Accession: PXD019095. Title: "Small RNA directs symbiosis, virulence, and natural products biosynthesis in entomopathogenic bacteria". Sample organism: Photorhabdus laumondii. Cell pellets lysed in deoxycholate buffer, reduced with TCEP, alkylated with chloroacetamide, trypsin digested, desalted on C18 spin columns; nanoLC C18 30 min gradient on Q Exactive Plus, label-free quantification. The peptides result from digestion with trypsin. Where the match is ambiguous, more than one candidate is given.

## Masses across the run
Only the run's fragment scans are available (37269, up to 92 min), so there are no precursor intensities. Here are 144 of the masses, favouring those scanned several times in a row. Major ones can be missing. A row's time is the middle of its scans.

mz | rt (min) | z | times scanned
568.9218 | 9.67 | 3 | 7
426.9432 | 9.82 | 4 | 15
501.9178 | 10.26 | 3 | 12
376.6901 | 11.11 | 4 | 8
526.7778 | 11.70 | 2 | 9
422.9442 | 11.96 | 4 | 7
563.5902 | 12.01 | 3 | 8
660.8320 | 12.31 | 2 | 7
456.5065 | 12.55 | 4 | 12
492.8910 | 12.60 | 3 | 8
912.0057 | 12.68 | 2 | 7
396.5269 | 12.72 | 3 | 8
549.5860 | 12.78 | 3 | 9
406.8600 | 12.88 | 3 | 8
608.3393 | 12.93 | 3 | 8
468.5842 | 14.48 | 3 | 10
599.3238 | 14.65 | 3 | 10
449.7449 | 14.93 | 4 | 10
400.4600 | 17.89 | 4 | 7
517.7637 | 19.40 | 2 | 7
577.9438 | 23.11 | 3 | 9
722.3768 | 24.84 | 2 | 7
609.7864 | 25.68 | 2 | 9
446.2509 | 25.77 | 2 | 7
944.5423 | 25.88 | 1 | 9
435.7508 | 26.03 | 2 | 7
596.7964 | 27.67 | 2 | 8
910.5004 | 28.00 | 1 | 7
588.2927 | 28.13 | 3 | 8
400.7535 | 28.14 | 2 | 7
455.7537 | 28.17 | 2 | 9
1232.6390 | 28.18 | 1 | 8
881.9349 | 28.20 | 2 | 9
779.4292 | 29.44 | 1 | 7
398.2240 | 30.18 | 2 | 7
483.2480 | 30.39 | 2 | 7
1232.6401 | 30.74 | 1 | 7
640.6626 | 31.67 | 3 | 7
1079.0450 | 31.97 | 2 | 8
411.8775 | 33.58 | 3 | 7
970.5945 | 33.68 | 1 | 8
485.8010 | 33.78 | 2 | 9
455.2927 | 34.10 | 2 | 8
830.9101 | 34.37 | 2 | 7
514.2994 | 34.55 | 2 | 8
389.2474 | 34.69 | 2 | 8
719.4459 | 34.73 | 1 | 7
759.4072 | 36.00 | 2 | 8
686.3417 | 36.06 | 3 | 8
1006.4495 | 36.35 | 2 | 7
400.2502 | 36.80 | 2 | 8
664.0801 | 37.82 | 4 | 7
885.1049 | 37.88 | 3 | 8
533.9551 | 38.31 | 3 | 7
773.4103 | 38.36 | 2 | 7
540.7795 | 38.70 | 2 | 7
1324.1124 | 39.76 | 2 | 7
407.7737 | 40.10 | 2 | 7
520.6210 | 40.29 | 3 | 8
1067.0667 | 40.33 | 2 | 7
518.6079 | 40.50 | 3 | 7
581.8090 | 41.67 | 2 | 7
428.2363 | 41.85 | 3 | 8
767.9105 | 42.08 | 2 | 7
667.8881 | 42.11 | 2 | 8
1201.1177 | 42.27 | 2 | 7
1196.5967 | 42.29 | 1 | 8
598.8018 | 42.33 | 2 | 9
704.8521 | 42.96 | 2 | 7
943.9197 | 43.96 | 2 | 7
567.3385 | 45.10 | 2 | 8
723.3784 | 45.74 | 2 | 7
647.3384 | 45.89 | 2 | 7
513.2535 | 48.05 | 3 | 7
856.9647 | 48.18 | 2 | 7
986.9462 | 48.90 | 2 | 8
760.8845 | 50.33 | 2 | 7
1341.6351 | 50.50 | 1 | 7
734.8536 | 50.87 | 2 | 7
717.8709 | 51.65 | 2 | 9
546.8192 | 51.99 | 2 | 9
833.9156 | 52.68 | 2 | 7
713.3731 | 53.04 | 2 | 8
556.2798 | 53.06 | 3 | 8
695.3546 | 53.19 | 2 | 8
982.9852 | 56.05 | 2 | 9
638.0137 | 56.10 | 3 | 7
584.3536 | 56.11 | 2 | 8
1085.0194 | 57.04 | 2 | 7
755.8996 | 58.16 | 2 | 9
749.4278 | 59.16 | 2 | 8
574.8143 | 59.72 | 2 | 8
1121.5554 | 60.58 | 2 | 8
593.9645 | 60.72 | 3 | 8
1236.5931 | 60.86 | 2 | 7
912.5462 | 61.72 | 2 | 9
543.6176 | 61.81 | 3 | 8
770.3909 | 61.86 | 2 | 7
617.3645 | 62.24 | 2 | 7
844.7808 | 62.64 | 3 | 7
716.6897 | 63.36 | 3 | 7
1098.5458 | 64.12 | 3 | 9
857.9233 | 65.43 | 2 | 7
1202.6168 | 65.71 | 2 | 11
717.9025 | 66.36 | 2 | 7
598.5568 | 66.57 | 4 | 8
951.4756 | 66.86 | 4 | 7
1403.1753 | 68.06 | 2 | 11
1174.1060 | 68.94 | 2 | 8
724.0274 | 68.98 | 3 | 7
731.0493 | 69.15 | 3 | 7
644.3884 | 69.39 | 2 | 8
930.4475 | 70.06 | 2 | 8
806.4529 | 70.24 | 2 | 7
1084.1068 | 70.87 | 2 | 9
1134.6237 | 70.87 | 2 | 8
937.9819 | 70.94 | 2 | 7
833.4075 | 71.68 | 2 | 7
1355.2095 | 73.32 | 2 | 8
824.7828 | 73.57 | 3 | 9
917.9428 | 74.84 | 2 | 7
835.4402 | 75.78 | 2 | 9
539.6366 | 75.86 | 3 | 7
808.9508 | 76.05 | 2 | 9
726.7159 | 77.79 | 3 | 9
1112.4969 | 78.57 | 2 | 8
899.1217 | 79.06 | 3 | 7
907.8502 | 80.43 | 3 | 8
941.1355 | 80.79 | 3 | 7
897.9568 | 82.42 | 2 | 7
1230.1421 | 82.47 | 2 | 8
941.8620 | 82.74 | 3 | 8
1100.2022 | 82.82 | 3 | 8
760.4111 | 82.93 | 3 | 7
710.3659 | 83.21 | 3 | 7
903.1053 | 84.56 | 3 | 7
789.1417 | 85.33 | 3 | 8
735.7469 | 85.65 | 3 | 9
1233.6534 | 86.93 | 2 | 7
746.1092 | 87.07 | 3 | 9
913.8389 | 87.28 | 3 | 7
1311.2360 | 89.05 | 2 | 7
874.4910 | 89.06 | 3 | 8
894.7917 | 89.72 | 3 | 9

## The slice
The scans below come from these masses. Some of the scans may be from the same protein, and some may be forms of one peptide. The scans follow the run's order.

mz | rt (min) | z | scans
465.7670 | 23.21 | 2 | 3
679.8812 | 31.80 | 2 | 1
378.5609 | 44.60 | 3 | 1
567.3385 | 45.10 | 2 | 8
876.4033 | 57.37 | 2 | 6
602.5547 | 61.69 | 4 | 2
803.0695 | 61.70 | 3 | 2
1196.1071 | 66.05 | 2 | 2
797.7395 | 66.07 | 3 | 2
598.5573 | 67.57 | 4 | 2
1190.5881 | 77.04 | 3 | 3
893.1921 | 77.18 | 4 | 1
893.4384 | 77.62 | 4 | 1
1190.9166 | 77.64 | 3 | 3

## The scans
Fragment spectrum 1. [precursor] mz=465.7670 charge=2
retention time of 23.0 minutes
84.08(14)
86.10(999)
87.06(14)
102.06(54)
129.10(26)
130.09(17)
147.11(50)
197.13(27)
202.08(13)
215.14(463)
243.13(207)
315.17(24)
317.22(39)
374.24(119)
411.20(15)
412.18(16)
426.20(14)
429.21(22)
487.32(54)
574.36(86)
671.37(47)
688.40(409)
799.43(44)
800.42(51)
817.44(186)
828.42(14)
Best hit: LENSLGGIK
How sure: 0.99
Runners-up: none found
Protein: Small ribosomal subunit protein uS2 (rpsB, Q7N8P7)
What each peak is:
84.08(14) <immonium K-NH3>
86.10(999) <immonium L/I>
87.06(14) <immonium N>
102.06(54) <immonium E>
129.10(26) <y1-H2O+>
130.09(17) <y1-NH3+>
147.11(50) <y1+>
197.13(27) <?>
202.08(13) <int. NS>
215.14(463) <a2+>
243.13(207) <b2+>
315.17(24) <int. NSL>
317.22(39) <y3+>
374.24(119) <y4+>
411.20(15) <?>
412.18(16) <?>
426.20(14) <b4-H2O+>
429.21(22) <?>
487.32(54) <y5+>
574.36(86) <y6+>
671.37(47) <y7-NH3+>
688.40(409) <y7+>
799.43(44) <y8-H2O+>
800.42(51) <y8-NH3+>
817.44(186) <y8+>
828.42(14) <?>

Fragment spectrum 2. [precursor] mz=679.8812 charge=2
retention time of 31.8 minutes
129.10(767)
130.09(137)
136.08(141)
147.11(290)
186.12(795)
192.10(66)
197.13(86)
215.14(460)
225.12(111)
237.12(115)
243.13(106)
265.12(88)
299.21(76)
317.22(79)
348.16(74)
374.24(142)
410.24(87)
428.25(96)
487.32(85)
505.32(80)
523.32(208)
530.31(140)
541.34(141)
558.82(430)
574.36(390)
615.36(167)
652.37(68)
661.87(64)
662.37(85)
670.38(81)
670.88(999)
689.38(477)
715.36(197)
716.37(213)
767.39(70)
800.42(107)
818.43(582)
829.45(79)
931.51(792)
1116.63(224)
Compared with scan 1, the neutral mass is about 428.23 Da heavier. The peaks in common include that scan's y1+, y3+, y4+, y5+ and y6+. Shifted by that mass: scan 1's y7+ to 1116.63 (y11+ here).
Best hit: ELGKLEN[+0.9840]SLGGIK
How sure: 0.99
Runners-up: none found
Protein: Small ribosomal subunit protein uS2 (rpsB, Q7N8P7)
What each peak is:
129.10(767) <y1-H2O+>
130.09(137) <y1-NH3+>
136.08(141) <?>
147.11(290) <y1+>
186.12(795) <int. GK>
192.10(66) <?>
197.13(86) <?>
215.14(460) <a2+>
225.12(111) <b2-H2O+>
237.12(115) <?>
243.13(106) <b2+>
265.12(88) <?>
299.21(76) <y3-H2O+>
317.22(79) <y3+>
348.16(74) <?>
374.24(142) <y4+>
410.24(87) <b4-H2O+>
428.25(96) <b4+>
487.32(85) <y5+>
505.32(80) <?>
523.32(208) <b5-H2O+>
530.31(140) <y10++>
541.34(141) <b5+>
558.82(430) <y11++>
574.36(390) <y6+>
615.36(167) <y12++>
652.37(68) <b6-H2O+>
661.87(64) <?>
662.37(85) <?>
670.38(81) <b6+>
670.88(999) <precursor-H2O++>
689.38(477) <y7+>
715.36(197) <?>
716.37(213) <?>
767.39(70) <b7-H2O+>
800.42(107) <y8-H2O+>
818.43(582) <y8+>
829.45(79) <?>
931.51(792) <y9+>
1116.63(224) <y11+>

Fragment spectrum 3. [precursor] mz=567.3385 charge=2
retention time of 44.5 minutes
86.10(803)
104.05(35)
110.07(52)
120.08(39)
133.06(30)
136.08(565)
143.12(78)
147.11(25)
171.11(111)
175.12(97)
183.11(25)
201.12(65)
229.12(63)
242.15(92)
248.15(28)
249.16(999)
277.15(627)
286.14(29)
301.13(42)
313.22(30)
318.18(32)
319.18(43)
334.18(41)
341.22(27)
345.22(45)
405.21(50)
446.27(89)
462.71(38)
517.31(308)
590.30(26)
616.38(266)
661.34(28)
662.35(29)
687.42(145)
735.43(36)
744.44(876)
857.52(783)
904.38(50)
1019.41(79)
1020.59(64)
Best hit: LYLGAVATAVR
How sure: 0.99
Runners-up: none found
Protein: Small ribosomal subunit protein uS2 (rpsB, Q7N8P7)
What each peak is:
86.10(803) <immonium L/I>
104.05(35) <?>
110.07(52) <?>
120.08(39) <?>
133.06(30) <?>
136.08(565) <immonium Y>
143.12(78) <int. LG-CO>
147.11(25) <?>
171.11(111) <int. LG>
175.12(97) <y1+>
183.11(25) <?>
201.12(65) <?>
229.12(63) <?>
242.15(92) <int. LGA>
248.15(28) <?>
249.16(999) <a2+>
277.15(627) <b2+>
286.14(29) <?>
301.13(42) <?>
313.22(30) <?>
318.18(32) <?>
319.18(43) <?>
334.18(41) <int. YLG>
341.22(27) <int. LGAV>
345.22(45) <y3+>
405.21(50) <int. YLGA>
446.27(89) <y4+>
462.71(38) <?>
517.31(308) <y5+>
590.30(26) <?>
616.38(266) <y6+>
661.34(28) <?>
662.35(29) <?>
687.42(145) <y7+>
735.43(36) <?>
744.44(876) <y8+>
857.52(783) <y9+>
904.38(50) <?>
1019.41(79) <?>
1020.59(64) <y10+>

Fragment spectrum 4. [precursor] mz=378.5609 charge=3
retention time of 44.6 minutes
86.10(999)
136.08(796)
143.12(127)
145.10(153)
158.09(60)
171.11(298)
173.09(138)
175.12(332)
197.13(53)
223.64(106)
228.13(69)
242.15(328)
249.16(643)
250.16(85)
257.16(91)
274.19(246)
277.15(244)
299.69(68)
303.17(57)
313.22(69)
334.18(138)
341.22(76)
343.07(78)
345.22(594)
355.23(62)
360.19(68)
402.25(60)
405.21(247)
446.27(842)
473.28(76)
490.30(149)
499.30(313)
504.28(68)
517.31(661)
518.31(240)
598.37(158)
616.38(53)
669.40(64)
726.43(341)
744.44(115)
Same neutral mass as scan 3, at another charge and at about the same time. The peaks in common include that scan's b2+, y1+, y3+, y4+, y5+, y6+ and y8+.
Best hit: LYLGAVATAVR
How sure: 0.99
Runners-up: none found
Protein: Small ribosomal subunit protein uS2 (rpsB, Q7N8P7)
What each peak is:
86.10(999) <immonium L/I>
136.08(796) <immonium Y>
143.12(127) <int. LG-CO>
145.10(153) <int. AT-CO>
158.09(60) <y1-NH3+>
171.11(298) <int. LG>
173.09(138) <int. AT>
175.12(332) <y1+>
197.13(53) <?>
223.64(106) <y4++>
228.13(69) <int. GAV>
242.15(328) <int. LGA>
249.16(643) <a2+>
250.16(85) <?>
257.16(91) <y2-NH3+>
274.19(246) <y2+>
277.15(244) <b2+>
299.69(68) <y6-H2O++>
303.17(57) <?>
313.22(69) <?>
334.18(138) <int. YLG>
341.22(76) <int. LGAV>
343.07(78) <?>
345.22(594) <y3+>
355.23(62) <?>
360.19(68) <?>
402.25(60) <?>
405.21(247) <int. YLGA>
446.27(842) <y4+>
473.28(76) <?>
490.30(149) <?>
499.30(313) <y5-H2O+>
504.28(68) <?>
517.31(661) <y5+>
518.31(240) <y5+ iso1>
598.37(158) <y6-H2O+>
616.38(53) <y6+>
669.40(64) <y7-H2O+>
726.43(341) <y8-H2O+>
744.44(115) <y8+>

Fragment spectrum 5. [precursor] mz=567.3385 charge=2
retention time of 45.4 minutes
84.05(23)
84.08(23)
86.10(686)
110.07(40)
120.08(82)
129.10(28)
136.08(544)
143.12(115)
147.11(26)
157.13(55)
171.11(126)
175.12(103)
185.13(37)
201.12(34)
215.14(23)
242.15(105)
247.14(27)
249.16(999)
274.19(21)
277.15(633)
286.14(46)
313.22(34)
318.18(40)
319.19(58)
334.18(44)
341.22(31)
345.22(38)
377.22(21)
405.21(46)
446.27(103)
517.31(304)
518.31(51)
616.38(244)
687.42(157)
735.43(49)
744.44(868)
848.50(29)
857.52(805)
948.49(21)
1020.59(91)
Same precursor as scan 3. Recurring here: scan 3's y3+, y4+, y5+, y6+, y7+, y8+, y9+ and y10+.
Best hit: LYLGAVATAVR
How sure: 0.99
Runners-up: none found
Protein: Small ribosomal subunit protein uS2 (rpsB, Q7N8P7)
What each peak is:
84.05(23) <?>
84.08(23) <?>
86.10(686) <immonium L/I>
110.07(40) <?>
120.08(82) <?>
129.10(28) <?>
136.08(544) <immonium Y>
143.12(115) <int. LG-CO>
147.11(26) <?>
157.13(55) <?>
171.11(126) <int. LG>
175.12(103) <y1+>
185.13(37) <?>
201.12(34) <?>
215.14(23) <?>
242.15(105) <int. LGA>
247.14(27) <?>
249.16(999) <a2+>
274.19(21) <y2+>
277.15(633) <b2+>
286.14(46) <?>
313.22(34) <?>
318.18(40) <?>
319.19(58) <?>
334.18(44) <int. YLG>
341.22(31) <int. LGAV>
345.22(38) <y3+>
377.22(21) <?>
405.21(46) <int. YLGA>
446.27(103) <y4+>
517.31(304) <y5+>
518.31(51) <y5+ iso1>
616.38(244) <y6+>
687.42(157) <y7+>
735.43(49) <?>
744.44(868) <y8+>
848.50(29) <?>
857.52(805) <y9+>
948.49(21) <?>
1020.59(91) <y10+>

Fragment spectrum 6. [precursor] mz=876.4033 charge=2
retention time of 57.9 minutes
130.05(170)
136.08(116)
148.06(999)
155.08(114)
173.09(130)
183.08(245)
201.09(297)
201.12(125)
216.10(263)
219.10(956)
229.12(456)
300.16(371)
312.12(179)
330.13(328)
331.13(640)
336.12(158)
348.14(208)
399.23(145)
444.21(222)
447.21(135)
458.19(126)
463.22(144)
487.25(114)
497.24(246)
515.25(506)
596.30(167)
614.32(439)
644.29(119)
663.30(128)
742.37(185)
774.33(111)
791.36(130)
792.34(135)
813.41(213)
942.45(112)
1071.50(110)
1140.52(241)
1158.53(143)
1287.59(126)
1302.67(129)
Best hit: SQDLAVQAEESFVEAE
How sure: 0.99
Runners-up: none found
Protein: Small ribosomal subunit protein uS2 (rpsB, Q7N8P7)
What each peak is:
130.05(170) <y1-H2O+>
136.08(116) <?>
148.06(999) <y1+>
155.08(114) <?>
173.09(130) <?>
183.08(245) <?>
201.09(297) <y2-H2O+>
201.12(125) <int. DL-CO>
216.10(263) <b2+>
219.10(956) <y2+>
229.12(456) <int. DL>
300.16(371) <int. DLA>
312.12(179) <?>
330.13(328) <y3-H2O+>
331.13(640) <b3+>
336.12(158) <?>
348.14(208) <y3+>
399.23(145) <int. DLAV>
444.21(222) <b4+>
447.21(135) <?>
458.19(126) <int. QAEE>
463.22(144) <int. ESFV>
487.25(114) <a5+>
497.24(246) <b5-H2O+>
515.25(506) <b5+>
596.30(167) <b6-H2O+>
614.32(439) <b6+>
644.29(119) <?>
663.30(128) <y6-H2O+>
742.37(185) <b7+>
774.33(111) <?>
791.36(130) <?>
792.34(135) <y7-H2O+>
813.41(213) <b8+>
942.45(112) <b9+>
1071.50(110) <b10+>
1140.52(241) <b11-H2O+>
1158.53(143) <b11+>
1287.59(126) <b12-H2O+>
1302.67(129) <?>

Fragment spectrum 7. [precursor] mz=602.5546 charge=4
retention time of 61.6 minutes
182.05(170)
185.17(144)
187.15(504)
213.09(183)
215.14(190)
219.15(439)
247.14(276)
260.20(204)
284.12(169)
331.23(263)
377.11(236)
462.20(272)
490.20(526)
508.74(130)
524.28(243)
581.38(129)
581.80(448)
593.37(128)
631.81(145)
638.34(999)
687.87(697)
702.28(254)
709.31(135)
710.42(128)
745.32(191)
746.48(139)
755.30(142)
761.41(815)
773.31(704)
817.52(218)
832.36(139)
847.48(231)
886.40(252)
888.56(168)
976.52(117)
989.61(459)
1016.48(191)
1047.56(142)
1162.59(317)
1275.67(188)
Best hit: DM[+15.9949]GGLPDALFVIDAEHEHIAIK
How sure: 0.99
Runners-up: none found
Protein: Small ribosomal subunit protein uS2 (rpsB, Q7N8P7)
What each peak is:
182.05(170) <?>
185.17(144) <?>
187.15(504) <?>
213.09(183) <int. PD>
215.14(190) <?>
219.15(439) <int. FV-CO>
247.14(276) <int. FV>
260.20(204) <y2+>
284.12(169) <int. PDA>
331.23(263) <y3+>
377.11(236) <b4+>
462.20(272) <a5+>
490.20(526) <b5+>
508.74(130) <?>
524.28(243) <y9++>
581.38(129) <y5+>
581.80(448) <y10++>
593.37(128) <?>
631.81(145) <?>
638.34(999) <y11++>
687.87(697) <y12++>
702.28(254) <b7+>
709.31(135) <b8-CH4SO+>
710.42(128) <y6+>
745.32(191) <a8+>
746.48(139) <?>
755.30(142) <b8-H2O+>
761.41(815) <y13++>
773.31(704) <b8+>
817.52(218) <?>
832.36(139) <?>
847.48(231) <y7+>
886.40(252) <b9+>
888.56(168) <?>
976.52(117) <y8+>
989.61(459) <?>
1016.48(191) <?>
1047.56(142) <y9+>
1162.59(317) <y10+>
1275.67(188) <y11+>

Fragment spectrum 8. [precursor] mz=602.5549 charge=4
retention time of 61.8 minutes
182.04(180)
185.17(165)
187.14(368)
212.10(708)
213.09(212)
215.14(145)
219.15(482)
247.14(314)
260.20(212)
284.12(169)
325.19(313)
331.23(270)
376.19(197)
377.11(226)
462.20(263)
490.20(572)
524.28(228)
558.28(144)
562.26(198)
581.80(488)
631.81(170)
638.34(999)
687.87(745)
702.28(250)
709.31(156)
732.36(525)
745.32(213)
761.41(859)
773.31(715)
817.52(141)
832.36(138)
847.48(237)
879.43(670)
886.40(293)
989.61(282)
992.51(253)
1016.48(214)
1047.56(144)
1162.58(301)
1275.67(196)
Same precursor as scan 7 and at about the same time. Recurring here: that scan's y9+, y9++, y10+, y10++, y11+, y11++, y12++ and y13++.
Best hit: DM[+15.9949]GGLPDALFVIDAEHEHIAIK
How sure: 0.99
Runners-up: none found
Protein: Small ribosomal subunit protein uS2 (rpsB, Q7N8P7)
What each peak is:
182.04(180) <?>
185.17(165) <?>
187.14(368) <?>
212.10(708) <?>
213.09(212) <int. PD>
215.14(145) <?>
219.15(482) <int. FV-CO>
247.14(314) <int. FV>
260.20(212) <y2+>
284.12(169) <int. PDA>
325.19(313) <int. GGLP>
331.23(270) <y3+>
376.19(197) <?>
377.11(226) <b4+>
462.20(263) <a5+>
490.20(572) <b5+>
524.28(228) <y9++>
558.28(144) <?>
562.26(198) <?>
581.80(488) <y10++>
631.81(170) <?>
638.34(999) <y11++>
687.87(745) <y12++>
702.28(250) <b7+>
709.31(156) <b8-CH4SO+>
732.36(525) <?>
745.32(213) <a8+>
761.41(859) <y13++>
773.31(715) <b8+>
817.52(141) <?>
832.36(138) <?>
847.48(237) <y7+>
879.43(670) <?>
886.40(293) <b9+>
989.61(282) <?>
992.51(253) <?>
1016.48(214) <?>
1047.56(144) <y9+>
1162.58(301) <y10+>
1275.67(196) <y11+>

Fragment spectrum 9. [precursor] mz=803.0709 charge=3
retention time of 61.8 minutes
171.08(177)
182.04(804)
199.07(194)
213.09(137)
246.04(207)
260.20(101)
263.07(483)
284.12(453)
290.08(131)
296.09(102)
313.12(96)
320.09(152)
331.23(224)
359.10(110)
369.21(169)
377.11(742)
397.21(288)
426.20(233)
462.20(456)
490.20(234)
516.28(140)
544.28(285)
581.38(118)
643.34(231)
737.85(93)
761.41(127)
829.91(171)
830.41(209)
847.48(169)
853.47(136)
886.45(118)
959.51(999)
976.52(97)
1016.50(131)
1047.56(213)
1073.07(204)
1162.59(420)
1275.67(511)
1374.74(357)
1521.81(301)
The same neutral mass as scan 8, in a different charge state and at about the same time. Shared peaks include that scan's b5+, y2+, y3+, y7+, y9+, y10+, y11+ and y13++.
Best hit: DM[+15.9949]GGLPDALFVIDAEHEHIAIK
How sure: 0.99
Runners-up: none found
Protein: Small ribosomal subunit protein uS2 (rpsB, Q7N8P7)
What each peak is:
171.08(177) <?>
182.04(804) <?>
199.07(194) <b2-CH4SO+>
213.09(137) <int. PD>
246.04(207) <?>
260.20(101) <y2+>
263.07(483) <b2+>
284.12(453) <int. PDA>
290.08(131) <?>
296.09(102) <?>
313.12(96) <b4-CH4SO+>
320.09(152) <b3+>
331.23(224) <y3+>
359.10(110) <b4-H2O+>
369.21(169) <?>
377.11(742) <b4+>
397.21(288) <int. LPDA>
426.20(233) <b5-CH4SO+>
462.20(456) <a5+>
490.20(234) <b5+>
516.28(140) <?>
544.28(285) <int. PDALF>
581.38(118) <y5+>
643.34(231) <int. PDALFV>
737.85(93) <?>
761.41(127) <y13++>
829.91(171) <?>
830.41(209) <?>
847.48(169) <y7+>
853.47(136) <y15++>
886.45(118) <?>
959.51(999) <y17++>
976.52(97) <y8+>
1016.50(131) <?>
1047.56(213) <y9+>
1073.07(204) <y20++>
1162.59(420) <y10+>
1275.67(511) <y11+>
1374.74(357) <y12+>
1521.81(301) <y13+>

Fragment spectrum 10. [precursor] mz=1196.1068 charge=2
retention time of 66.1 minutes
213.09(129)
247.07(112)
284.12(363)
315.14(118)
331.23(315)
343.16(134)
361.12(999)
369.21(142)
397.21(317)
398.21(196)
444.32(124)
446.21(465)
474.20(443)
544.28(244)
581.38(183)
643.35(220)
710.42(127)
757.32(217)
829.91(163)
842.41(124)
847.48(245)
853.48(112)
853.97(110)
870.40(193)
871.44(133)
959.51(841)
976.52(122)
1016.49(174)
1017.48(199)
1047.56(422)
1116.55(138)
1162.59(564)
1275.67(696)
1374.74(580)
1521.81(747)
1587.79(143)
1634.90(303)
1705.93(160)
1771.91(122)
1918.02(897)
Relative to scan 7, this peptide measures about 15.99 Da lighter. Recurring here: scan 7's y3+, y5+, y6+, y7+, y8+, y9+, y10+ and y11+. Shifted by that mass: scan 7's b4+ to 361.12, b5+ to 474.20, b8+ to 757.32, b9+ to 870.40.
Best hit: DMGGLPDALFVIDAEHEHIAIK
How sure: 0.99
Runners-up: none found
Protein: Small ribosomal subunit protein uS2 (rpsB, Q7N8P7)
What each peak is:
213.09(129) <int. PD>
247.07(112) <b2+>
284.12(363) <int. PDA>
315.14(118) <?>
331.23(315) <y3+>
343.16(134) <?>
361.12(999) <b4+>
369.21(142) <?>
397.21(317) <int. LPDA>
398.21(196) <?>
444.32(124) <y4+>
446.21(465) <a5+>
474.20(443) <b5+>
544.28(244) <int. PDALF>
581.38(183) <y5+>
643.35(220) <int. PDALFV>
710.42(127) <y6+>
757.32(217) <b8+>
829.91(163) <?>
842.41(124) <a9+>
847.48(245) <y7+>
853.48(112) <?>
853.97(110) <?>
870.40(193) <b9+>
871.44(133) <?>
959.51(841) <y17++>
976.52(122) <y8+>
1016.49(174) <?>
1017.48(199) <b10+>
1047.56(422) <y9+>
1116.55(138) <b11+>
1162.59(564) <y10+>
1275.67(696) <y11+>
1374.74(580) <y12+>
1521.81(747) <y13+>
1587.79(143) <?>
1634.90(303) <y14+>
1705.93(160) <y15+>
1771.91(122) <?>
1918.02(897) <y17+>

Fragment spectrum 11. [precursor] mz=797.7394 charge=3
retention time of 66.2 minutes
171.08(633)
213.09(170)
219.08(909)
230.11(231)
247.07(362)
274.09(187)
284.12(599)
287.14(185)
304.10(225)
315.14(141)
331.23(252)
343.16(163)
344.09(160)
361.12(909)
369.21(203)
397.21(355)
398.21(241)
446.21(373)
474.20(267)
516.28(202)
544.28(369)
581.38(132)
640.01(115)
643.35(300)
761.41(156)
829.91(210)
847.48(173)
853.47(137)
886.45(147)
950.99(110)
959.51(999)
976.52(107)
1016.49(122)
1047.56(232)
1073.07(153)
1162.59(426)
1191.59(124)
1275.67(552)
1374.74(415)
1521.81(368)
Same neutral mass as scan 10, in a different charge state and at about the same time. Shared peaks include that scan's y7+, y8+, y9+, y10+, y11+, y12+, y13+ and y17++.
Best hit: DMGGLPDALFVIDAEHEHIAIK
How sure: 0.99
Runners-up: none found
Protein: Small ribosomal subunit protein uS2 (rpsB, Q7N8P7)
What each peak is:
171.08(633) <?>
213.09(170) <int. PD>
219.08(909) <a2+>
230.11(231) <?>
247.07(362) <b2+>
274.09(187) <?>
284.12(599) <int. PDA>
287.14(185) <?>
304.10(225) <b3+>
315.14(141) <?>
331.23(252) <y3+>
343.16(163) <?>
344.09(160) <?>
361.12(909) <b4+>
369.21(203) <?>
397.21(355) <int. LPDA>
398.21(241) <?>
446.21(373) <a5+>
474.20(267) <b5+>
516.28(202) <?>
544.28(369) <int. PDALF>
581.38(132) <y5+>
640.01(115) <?>
643.35(300) <int. PDALFV>
761.41(156) <y13++>
829.91(210) <?>
847.48(173) <y7+>
853.47(137) <y15++>
886.45(147) <?>
950.99(110) <y17-NH3++>
959.51(999) <y17++>
976.52(107) <y8+>
1016.49(122) <?>
1047.56(232) <y9+>
1073.07(153) <y20++>
1162.59(426) <y10+>
1191.59(124) <?>
1275.67(552) <y11+>
1374.74(415) <y12+>
1521.81(368) <y13+>

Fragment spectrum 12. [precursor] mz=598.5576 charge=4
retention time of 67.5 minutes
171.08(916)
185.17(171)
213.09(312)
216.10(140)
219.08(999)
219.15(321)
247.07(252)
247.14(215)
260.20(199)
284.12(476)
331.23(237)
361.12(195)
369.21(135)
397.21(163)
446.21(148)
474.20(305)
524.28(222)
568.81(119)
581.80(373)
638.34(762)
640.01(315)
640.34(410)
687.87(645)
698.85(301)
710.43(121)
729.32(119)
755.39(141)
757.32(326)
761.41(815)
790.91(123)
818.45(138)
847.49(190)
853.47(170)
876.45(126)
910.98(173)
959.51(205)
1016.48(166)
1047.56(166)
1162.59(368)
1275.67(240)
Same neutral mass as scan 10, in a different charge state. Recurring here: scan 10's b8+, y3+, y6+, y7+, y9+, y10+, y11+ and y17++.
Best hit: DMGGLPDALFVIDAEHEHIAIK
How sure: 0.99
Runners-up: none found
Protein: Small ribosomal subunit protein uS2 (rpsB, Q7N8P7)
What each peak is:
171.08(916) <?>
185.17(171) <?>
213.09(312) <int. PD>
216.10(140) <?>
219.08(999) <a2+>
219.15(321) <int. FV-CO>
247.07(252) <b2+>
247.14(215) <int. FV>
260.20(199) <y2+>
284.12(476) <int. PDA>
331.23(237) <y3+>
361.12(195) <b4+>
369.21(135) <?>
397.21(163) <int. LPDA>
446.21(148) <a5+>
474.20(305) <b5+>
524.28(222) <y9++>
568.81(119) <?>
581.80(373) <y10++>
638.34(762) <y11++>
640.01(315) <y17+++>
640.34(410) <y17+++ iso1>
687.87(645) <y12++>
698.85(301) <?>
710.43(121) <y6+>
729.32(119) <a8+>
755.39(141) <?>
757.32(326) <b8+>
761.41(815) <y13++>
790.91(123) <?>
818.45(138) <?>
847.49(190) <y7+>
853.47(170) <y15++>
876.45(126) <?>
910.98(173) <y16++>
959.51(205) <y17++>
1016.48(166) <?>
1047.56(166) <y9+>
1162.59(368) <y10+>
1275.67(240) <y11+>

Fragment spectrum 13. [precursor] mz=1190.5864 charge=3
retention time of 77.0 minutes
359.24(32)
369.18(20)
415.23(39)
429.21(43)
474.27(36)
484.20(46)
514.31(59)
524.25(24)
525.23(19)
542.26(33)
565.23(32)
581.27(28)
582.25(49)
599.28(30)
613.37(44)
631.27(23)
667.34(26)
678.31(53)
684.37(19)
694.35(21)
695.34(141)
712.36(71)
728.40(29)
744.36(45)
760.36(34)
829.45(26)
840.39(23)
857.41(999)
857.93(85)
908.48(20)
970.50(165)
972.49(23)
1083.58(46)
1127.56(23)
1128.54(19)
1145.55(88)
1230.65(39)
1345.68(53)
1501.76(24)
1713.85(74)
Best hit: EANNLGIPVFAVVDTNSDPDGVDFIIPGNDDAIR
How sure: 0.90
Runners-up: none found
Protein: Small ribosomal subunit protein uS2 (rpsB, Q7N8P7)
What each peak is:
359.24(32) <y3+>
369.18(20) <int. PDGV>
415.23(39) <int. PVFA>
429.21(43) <y8++>
474.27(36) <y4+>
484.20(46) <int. PDGVD>
514.31(59) <int. PVFAV>
524.25(24) <b5-H2O+>
525.23(19) <b5-NH3+>
542.26(33) <b5+>
565.23(32) <?>
581.27(28) <b6-H2O+>
582.25(49) <b6-NH3+>
599.28(30) <b6+>
613.37(44) <int. PVFAVV>
631.27(23) <int. PDGVDF>
667.34(26) <?>
678.31(53) <?>
684.37(19) <a7+>
694.35(21) <b7-H2O+>
695.34(141) <b7-NH3+>
712.36(71) <b7+>
728.40(29) <?>
744.36(45) <?>
760.36(34) <y7+>
829.45(26) <?>
840.39(23) <y8-NH3+>
857.41(999) <y8+>
857.93(85) <?>
908.48(20) <b9+>
970.50(165) <y9+>
972.49(23) <?>
1083.58(46) <y10+>
1127.56(23) <?>
1128.54(19) <?>
1145.55(88) <?>
1230.65(39) <y11+>
1345.68(53) <y12+>
1501.76(24) <y14+>
1713.85(74) <y16+>

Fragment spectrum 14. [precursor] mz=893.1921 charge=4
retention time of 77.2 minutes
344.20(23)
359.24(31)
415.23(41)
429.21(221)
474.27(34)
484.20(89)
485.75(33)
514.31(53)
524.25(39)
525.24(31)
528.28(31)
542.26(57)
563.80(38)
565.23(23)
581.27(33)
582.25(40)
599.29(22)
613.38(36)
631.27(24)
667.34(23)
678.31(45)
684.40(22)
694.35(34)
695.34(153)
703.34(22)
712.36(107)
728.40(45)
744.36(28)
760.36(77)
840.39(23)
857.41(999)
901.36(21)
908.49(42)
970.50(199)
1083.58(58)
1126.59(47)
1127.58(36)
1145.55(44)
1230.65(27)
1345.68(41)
The same neutral mass as scan 13, in a different charge state and at about the same time. Shared peaks include that scan's y4+, y7+, y8+, y8++, y9+, y10+, y11+ and y12+.
Best hit: EANNLGIPVFAVVDTNSDPDGVDFIIPGNDDAIR
How sure: 0.90
Runners-up: none found
Protein: Small ribosomal subunit protein uS2 (rpsB, Q7N8P7)
What each peak is:
344.20(23) <int. PVF>
359.24(31) <y3+>
415.23(41) <int. PVFA>
429.21(221) <y8++>
474.27(34) <y4+>
484.20(89) <int. PDGVD>
485.75(33) <y9++>
514.31(53) <int. PVFAV>
524.25(39) <b5-H2O+>
525.24(31) <b5-NH3+>
528.28(31) <?>
542.26(57) <b5+>
563.80(38) <?>
565.23(23) <?>
581.27(33) <b6-H2O+>
582.25(40) <b6-NH3+>
599.29(22) <?>
613.38(36) <int. PVFAVV>
631.27(24) <int. PDGVDF>
667.34(23) <?>
678.31(45) <?>
684.40(22) <?>
694.35(34) <b7-H2O+>
695.34(153) <b7-NH3+>
703.34(22) <y6+>
712.36(107) <b7+>
728.40(45) <?>
744.36(28) <?>
760.36(77) <y7+>
840.39(23) <y8-NH3+>
857.41(999) <y8+>
901.36(21) <?>
908.49(42) <b9+>
970.50(199) <y9+>
1083.58(58) <y10+>
1126.59(47) <b11+>
1127.58(36) <b11+ iso1>
1145.55(44) <?>
1230.65(27) <y11+>
1345.68(41) <y12+>

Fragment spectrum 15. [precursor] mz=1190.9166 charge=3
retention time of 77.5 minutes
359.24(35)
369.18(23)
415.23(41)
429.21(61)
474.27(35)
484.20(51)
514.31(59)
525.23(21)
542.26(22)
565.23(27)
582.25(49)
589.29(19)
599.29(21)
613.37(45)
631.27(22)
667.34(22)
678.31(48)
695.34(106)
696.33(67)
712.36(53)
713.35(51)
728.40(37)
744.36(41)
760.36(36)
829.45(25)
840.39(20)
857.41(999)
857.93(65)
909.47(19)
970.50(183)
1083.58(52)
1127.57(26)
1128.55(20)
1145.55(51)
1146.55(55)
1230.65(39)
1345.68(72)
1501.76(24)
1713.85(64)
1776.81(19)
Best hit: EANN[+0.9840]LGIPVFAVVDTNSDPDGVDFIIPGNDDAIR
How sure: 0.40
Runners-up: EAN[+0.9840]NLGIPVFAVVDTNSDPDGVDFIIPGNDDAIR [0.40]; anything else [0.20]
Protein: Small ribosomal subunit protein uS2 (rpsB, Q7N8P7), if the peptide is right
What each peak is (top candidate):
359.24(35) <y3+>
369.18(23) <int. PDGV>
415.23(41) <int. PVFA>
429.21(61) <y8++>
474.27(35) <y4+>
484.20(51) <int. PDGVD>
514.31(59) <int. PVFAV>
525.23(21) <b5-H2O+>
542.26(22) <?>
565.23(27) <?>
582.25(49) <b6-H2O+>
589.29(19) <y5+>
599.29(21) <?>
613.37(45) <int. PVFAVV>
631.27(22) <int. PDGVDF>
667.34(22) <?>
678.31(48) <?>
695.34(106) <b7-H2O+>
696.33(67) <b7-H2O+ iso1>
712.36(53) <?>
713.35(51) <b7+>
728.40(37) <?>
744.36(41) <?>
760.36(36) <y7+>
829.45(25) <?>
840.39(20) <y8-NH3+>
857.41(999) <y8+>
857.93(65) <?>
909.47(19) <b9+>
970.50(183) <y9+>
1083.58(52) <y10+>
1127.57(26) <b11+>
1128.55(20) <?>
1145.55(51) <?>
1146.55(55) <?>
1230.65(39) <y11+>
1345.68(72) <y12+>
1501.76(24) <y14+>
1713.85(64) <y16+>
1776.81(19) <?>

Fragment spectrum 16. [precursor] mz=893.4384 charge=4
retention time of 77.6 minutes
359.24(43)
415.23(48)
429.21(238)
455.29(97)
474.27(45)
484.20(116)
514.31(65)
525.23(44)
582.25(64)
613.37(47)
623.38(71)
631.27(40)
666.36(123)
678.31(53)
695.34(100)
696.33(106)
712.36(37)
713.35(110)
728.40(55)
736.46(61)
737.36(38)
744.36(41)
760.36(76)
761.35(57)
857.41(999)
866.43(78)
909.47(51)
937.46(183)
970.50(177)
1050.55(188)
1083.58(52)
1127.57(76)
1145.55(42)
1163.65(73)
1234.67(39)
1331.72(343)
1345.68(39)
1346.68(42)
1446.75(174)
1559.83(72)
Best hit: EANN[+0.9840]LGIPVFAVVDTNSDPDGVDFIIPGNDDAIR
How sure: 0.45
Runners-up: EAN[+0.9840]NLGIPVFAVVDTNSDPDGVDFIIPGNDDAIR [0.45]; anything else [0.10]
Protein: Small ribosomal subunit protein uS2 (rpsB, Q7N8P7)
What each peak is (top candidate):
359.24(43) <y3+>
415.23(48) <int. PVFA>
429.21(238) <y8++>
455.29(97) <?>
474.27(45) <y4+>
484.20(116) <int. PDGVD>
514.31(65) <int. PVFAV>
525.23(44) <b5-H2O+>
582.25(64) <b6-H2O+>
613.37(47) <int. PVFAVV>
623.38(71) <?>
631.27(40) <int. PDGVDF>
666.36(123) <?>
678.31(53) <?>
695.34(100) <b7-H2O+>
696.33(106) <b7-NH3+>
712.36(37) <?>
713.35(110) <b7+>
728.40(55) <?>
736.46(61) <?>
737.36(38) <?>
744.36(41) <?>
760.36(76) <y7+>
761.35(57) <y7+ iso1>
857.41(999) <y8+>
866.43(78) <?>
909.47(51) <b9+>
937.46(183) <?>
970.50(177) <y9+>
1050.55(188) <?>
1083.58(52) <y10+>
1127.57(76) <b11+>
1145.55(42) <?>
1163.65(73) <?>
1234.67(39) <?>
1331.72(343) <?>
1345.68(39) <y12+>
1346.68(42) <y12+ iso1>
1446.75(174) <?>
1559.83(72) <?>

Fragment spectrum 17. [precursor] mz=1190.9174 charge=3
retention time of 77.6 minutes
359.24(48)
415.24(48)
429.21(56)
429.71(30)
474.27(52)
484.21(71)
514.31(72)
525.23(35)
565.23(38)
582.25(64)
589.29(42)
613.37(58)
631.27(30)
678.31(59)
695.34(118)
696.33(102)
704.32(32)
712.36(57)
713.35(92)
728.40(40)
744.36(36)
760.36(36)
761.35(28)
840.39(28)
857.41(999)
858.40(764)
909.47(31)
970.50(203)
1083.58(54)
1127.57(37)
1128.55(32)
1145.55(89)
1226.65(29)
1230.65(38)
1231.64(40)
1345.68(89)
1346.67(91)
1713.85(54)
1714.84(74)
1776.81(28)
Best hit: EAN[+0.9840]NLGIPVFAVVDTNSDPDGVDFIIPGNDDAIR
How sure: 0.45
Runners-up: EANN[+0.9840]LGIPVFAVVDTNSDPDGVDFIIPGNDDAIR [0.45]; anything else [0.10]
Protein: Small ribosomal subunit protein uS2 (rpsB, Q7N8P7)
What each peak is (top candidate):
359.24(48) <y3+>
415.24(48) <int. PVFA>
429.21(56) <y8++>
429.71(30) <y8++ iso1>
474.27(52) <y4+>
484.21(71) <int. PDGVD>
514.31(72) <int. PVFAV>
525.23(35) <b5-H2O+>
565.23(38) <?>
582.25(64) <b6-H2O+>
589.29(42) <y5+>
613.37(58) <int. PVFAVV>
631.27(30) <int. PDGVDF>
678.31(59) <?>
695.34(118) <b7-H2O+>
696.33(102) <b7-NH3+>
704.32(32) <?>
712.36(57) <?>
713.35(92) <b7+>
728.40(40) <?>
744.36(36) <?>
760.36(36) <y7+>
761.35(28) <y7+ iso1>
840.39(28) <y8-NH3+>
857.41(999) <y8+>
858.40(764) <y8+ iso1>
909.47(31) <b9+>
970.50(203) <y9+>
1083.58(54) <y10+>
1127.57(37) <b11+>
1128.55(32) <?>
1145.55(89) <?>
1226.65(29) <b12+>
1230.65(38) <y11+>
1231.64(40) <y11+ iso1>
1345.68(89) <y12+>
1346.67(91) <y12+ iso1>
1713.85(54) <y16+>
1714.84(74) <y16+ iso1>
1776.81(28) <?>

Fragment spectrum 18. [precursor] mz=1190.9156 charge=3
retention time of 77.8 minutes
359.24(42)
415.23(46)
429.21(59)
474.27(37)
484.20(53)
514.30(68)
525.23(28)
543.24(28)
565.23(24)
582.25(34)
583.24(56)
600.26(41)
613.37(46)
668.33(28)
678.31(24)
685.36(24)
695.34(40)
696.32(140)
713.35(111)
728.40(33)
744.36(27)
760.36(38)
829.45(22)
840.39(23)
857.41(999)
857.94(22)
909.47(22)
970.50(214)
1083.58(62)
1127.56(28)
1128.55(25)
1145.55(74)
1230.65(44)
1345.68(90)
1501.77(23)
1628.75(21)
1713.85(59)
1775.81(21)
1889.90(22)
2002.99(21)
Best hit: EANN[+0.9840]LGIPVFAVVDTNSDPDGVDFIIPGNDDAIR
How sure: 0.45
Runners-up: EAN[+0.9840]NLGIPVFAVVDTNSDPDGVDFIIPGNDDAIR [0.40]; anything else [0.15]
Protein: Small ribosomal subunit protein uS2 (rpsB, Q7N8P7)
What each peak is (top candidate):
359.24(42) <y3+>
415.23(46) <int. PVFA>
429.21(59) <y8++>
474.27(37) <y4+>
484.20(53) <int. PDGVD>
514.30(68) <int. PVFAV>
525.23(28) <b5-H2O+>
543.24(28) <b5+>
565.23(24) <?>
582.25(34) <b6-H2O+>
583.24(56) <b6-NH3+>
600.26(41) <b6+>
613.37(46) <int. PVFAVV>
668.33(28) <?>
678.31(24) <?>
685.36(24) <a7+>
695.34(40) <b7-H2O+>
696.32(140) <b7-NH3+>
713.35(111) <b7+>
728.40(33) <?>
744.36(27) <?>
760.36(38) <y7+>
829.45(22) <?>
840.39(23) <y8-NH3+>
857.41(999) <y8+>
857.94(22) <?>
909.47(22) <b9+>
970.50(214) <y9+>
1083.58(62) <y10+>
1127.56(28) <?>
1128.55(25) <?>
1145.55(74) <?>
1230.65(44) <y11+>
1345.68(90) <y12+>
1501.77(23) <y14+>
1628.75(21) <?>
1713.85(59) <y16+>
1775.81(21) <?>
1889.90(22) <?>
2002.99(21) <?>

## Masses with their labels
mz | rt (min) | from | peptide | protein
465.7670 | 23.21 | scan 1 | LENSLGGIK | rpsB
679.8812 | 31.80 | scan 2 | ELGKLEN[+0.9840]SLGGIK | rpsB
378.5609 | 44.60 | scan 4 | LYLGAVATAVR | rpsB
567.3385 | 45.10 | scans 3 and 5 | LYLGAVATAVR | rpsB
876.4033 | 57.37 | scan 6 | SQDLAVQAEESFVEAE | rpsB
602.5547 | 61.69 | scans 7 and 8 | DM[+15.9949]GGLPDALFVIDAEHEHIAIK | rpsB
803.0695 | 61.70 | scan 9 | DM[+15.9949]GGLPDALFVIDAEHEHIAIK | rpsB
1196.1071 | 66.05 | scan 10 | DMGGLPDALFVIDAEHEHIAIK | rpsB
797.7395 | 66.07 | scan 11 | DMGGLPDALFVIDAEHEHIAIK | rpsB
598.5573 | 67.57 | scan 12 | DMGGLPDALFVIDAEHEHIAIK | rpsB
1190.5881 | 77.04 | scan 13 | EANNLGIPVFAVVDTNSDPDGVDFIIPGNDDAIR | rpsB
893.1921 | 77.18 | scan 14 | EANNLGIPVFAVVDTNSDPDGVDFIIPGNDDAIR | rpsB
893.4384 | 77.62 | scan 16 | EANN[+0.9840]LGIPVFAVVDTNSDPDGVDFIIPGNDDAIR (site uncertain) | rpsB
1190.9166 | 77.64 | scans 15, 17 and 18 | EANN[+0.9840]LGIPVFAVVDTNSDPDGVDFIIPGNDDAIR (site uncertain) | rpsB

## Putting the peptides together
- Scans 1, 2, 3, 4, 5, 6, 7, 8, 9, 10, 11, 12, 13, 14, 16, 17 and 18: 6 peptides of Small ribosomal subunit protein uS2 (rpsB, Q7N8P7). These scans cover residues 140-208, 212-222 and 226-241 of its 241 residues. Scan 15 may belong here too.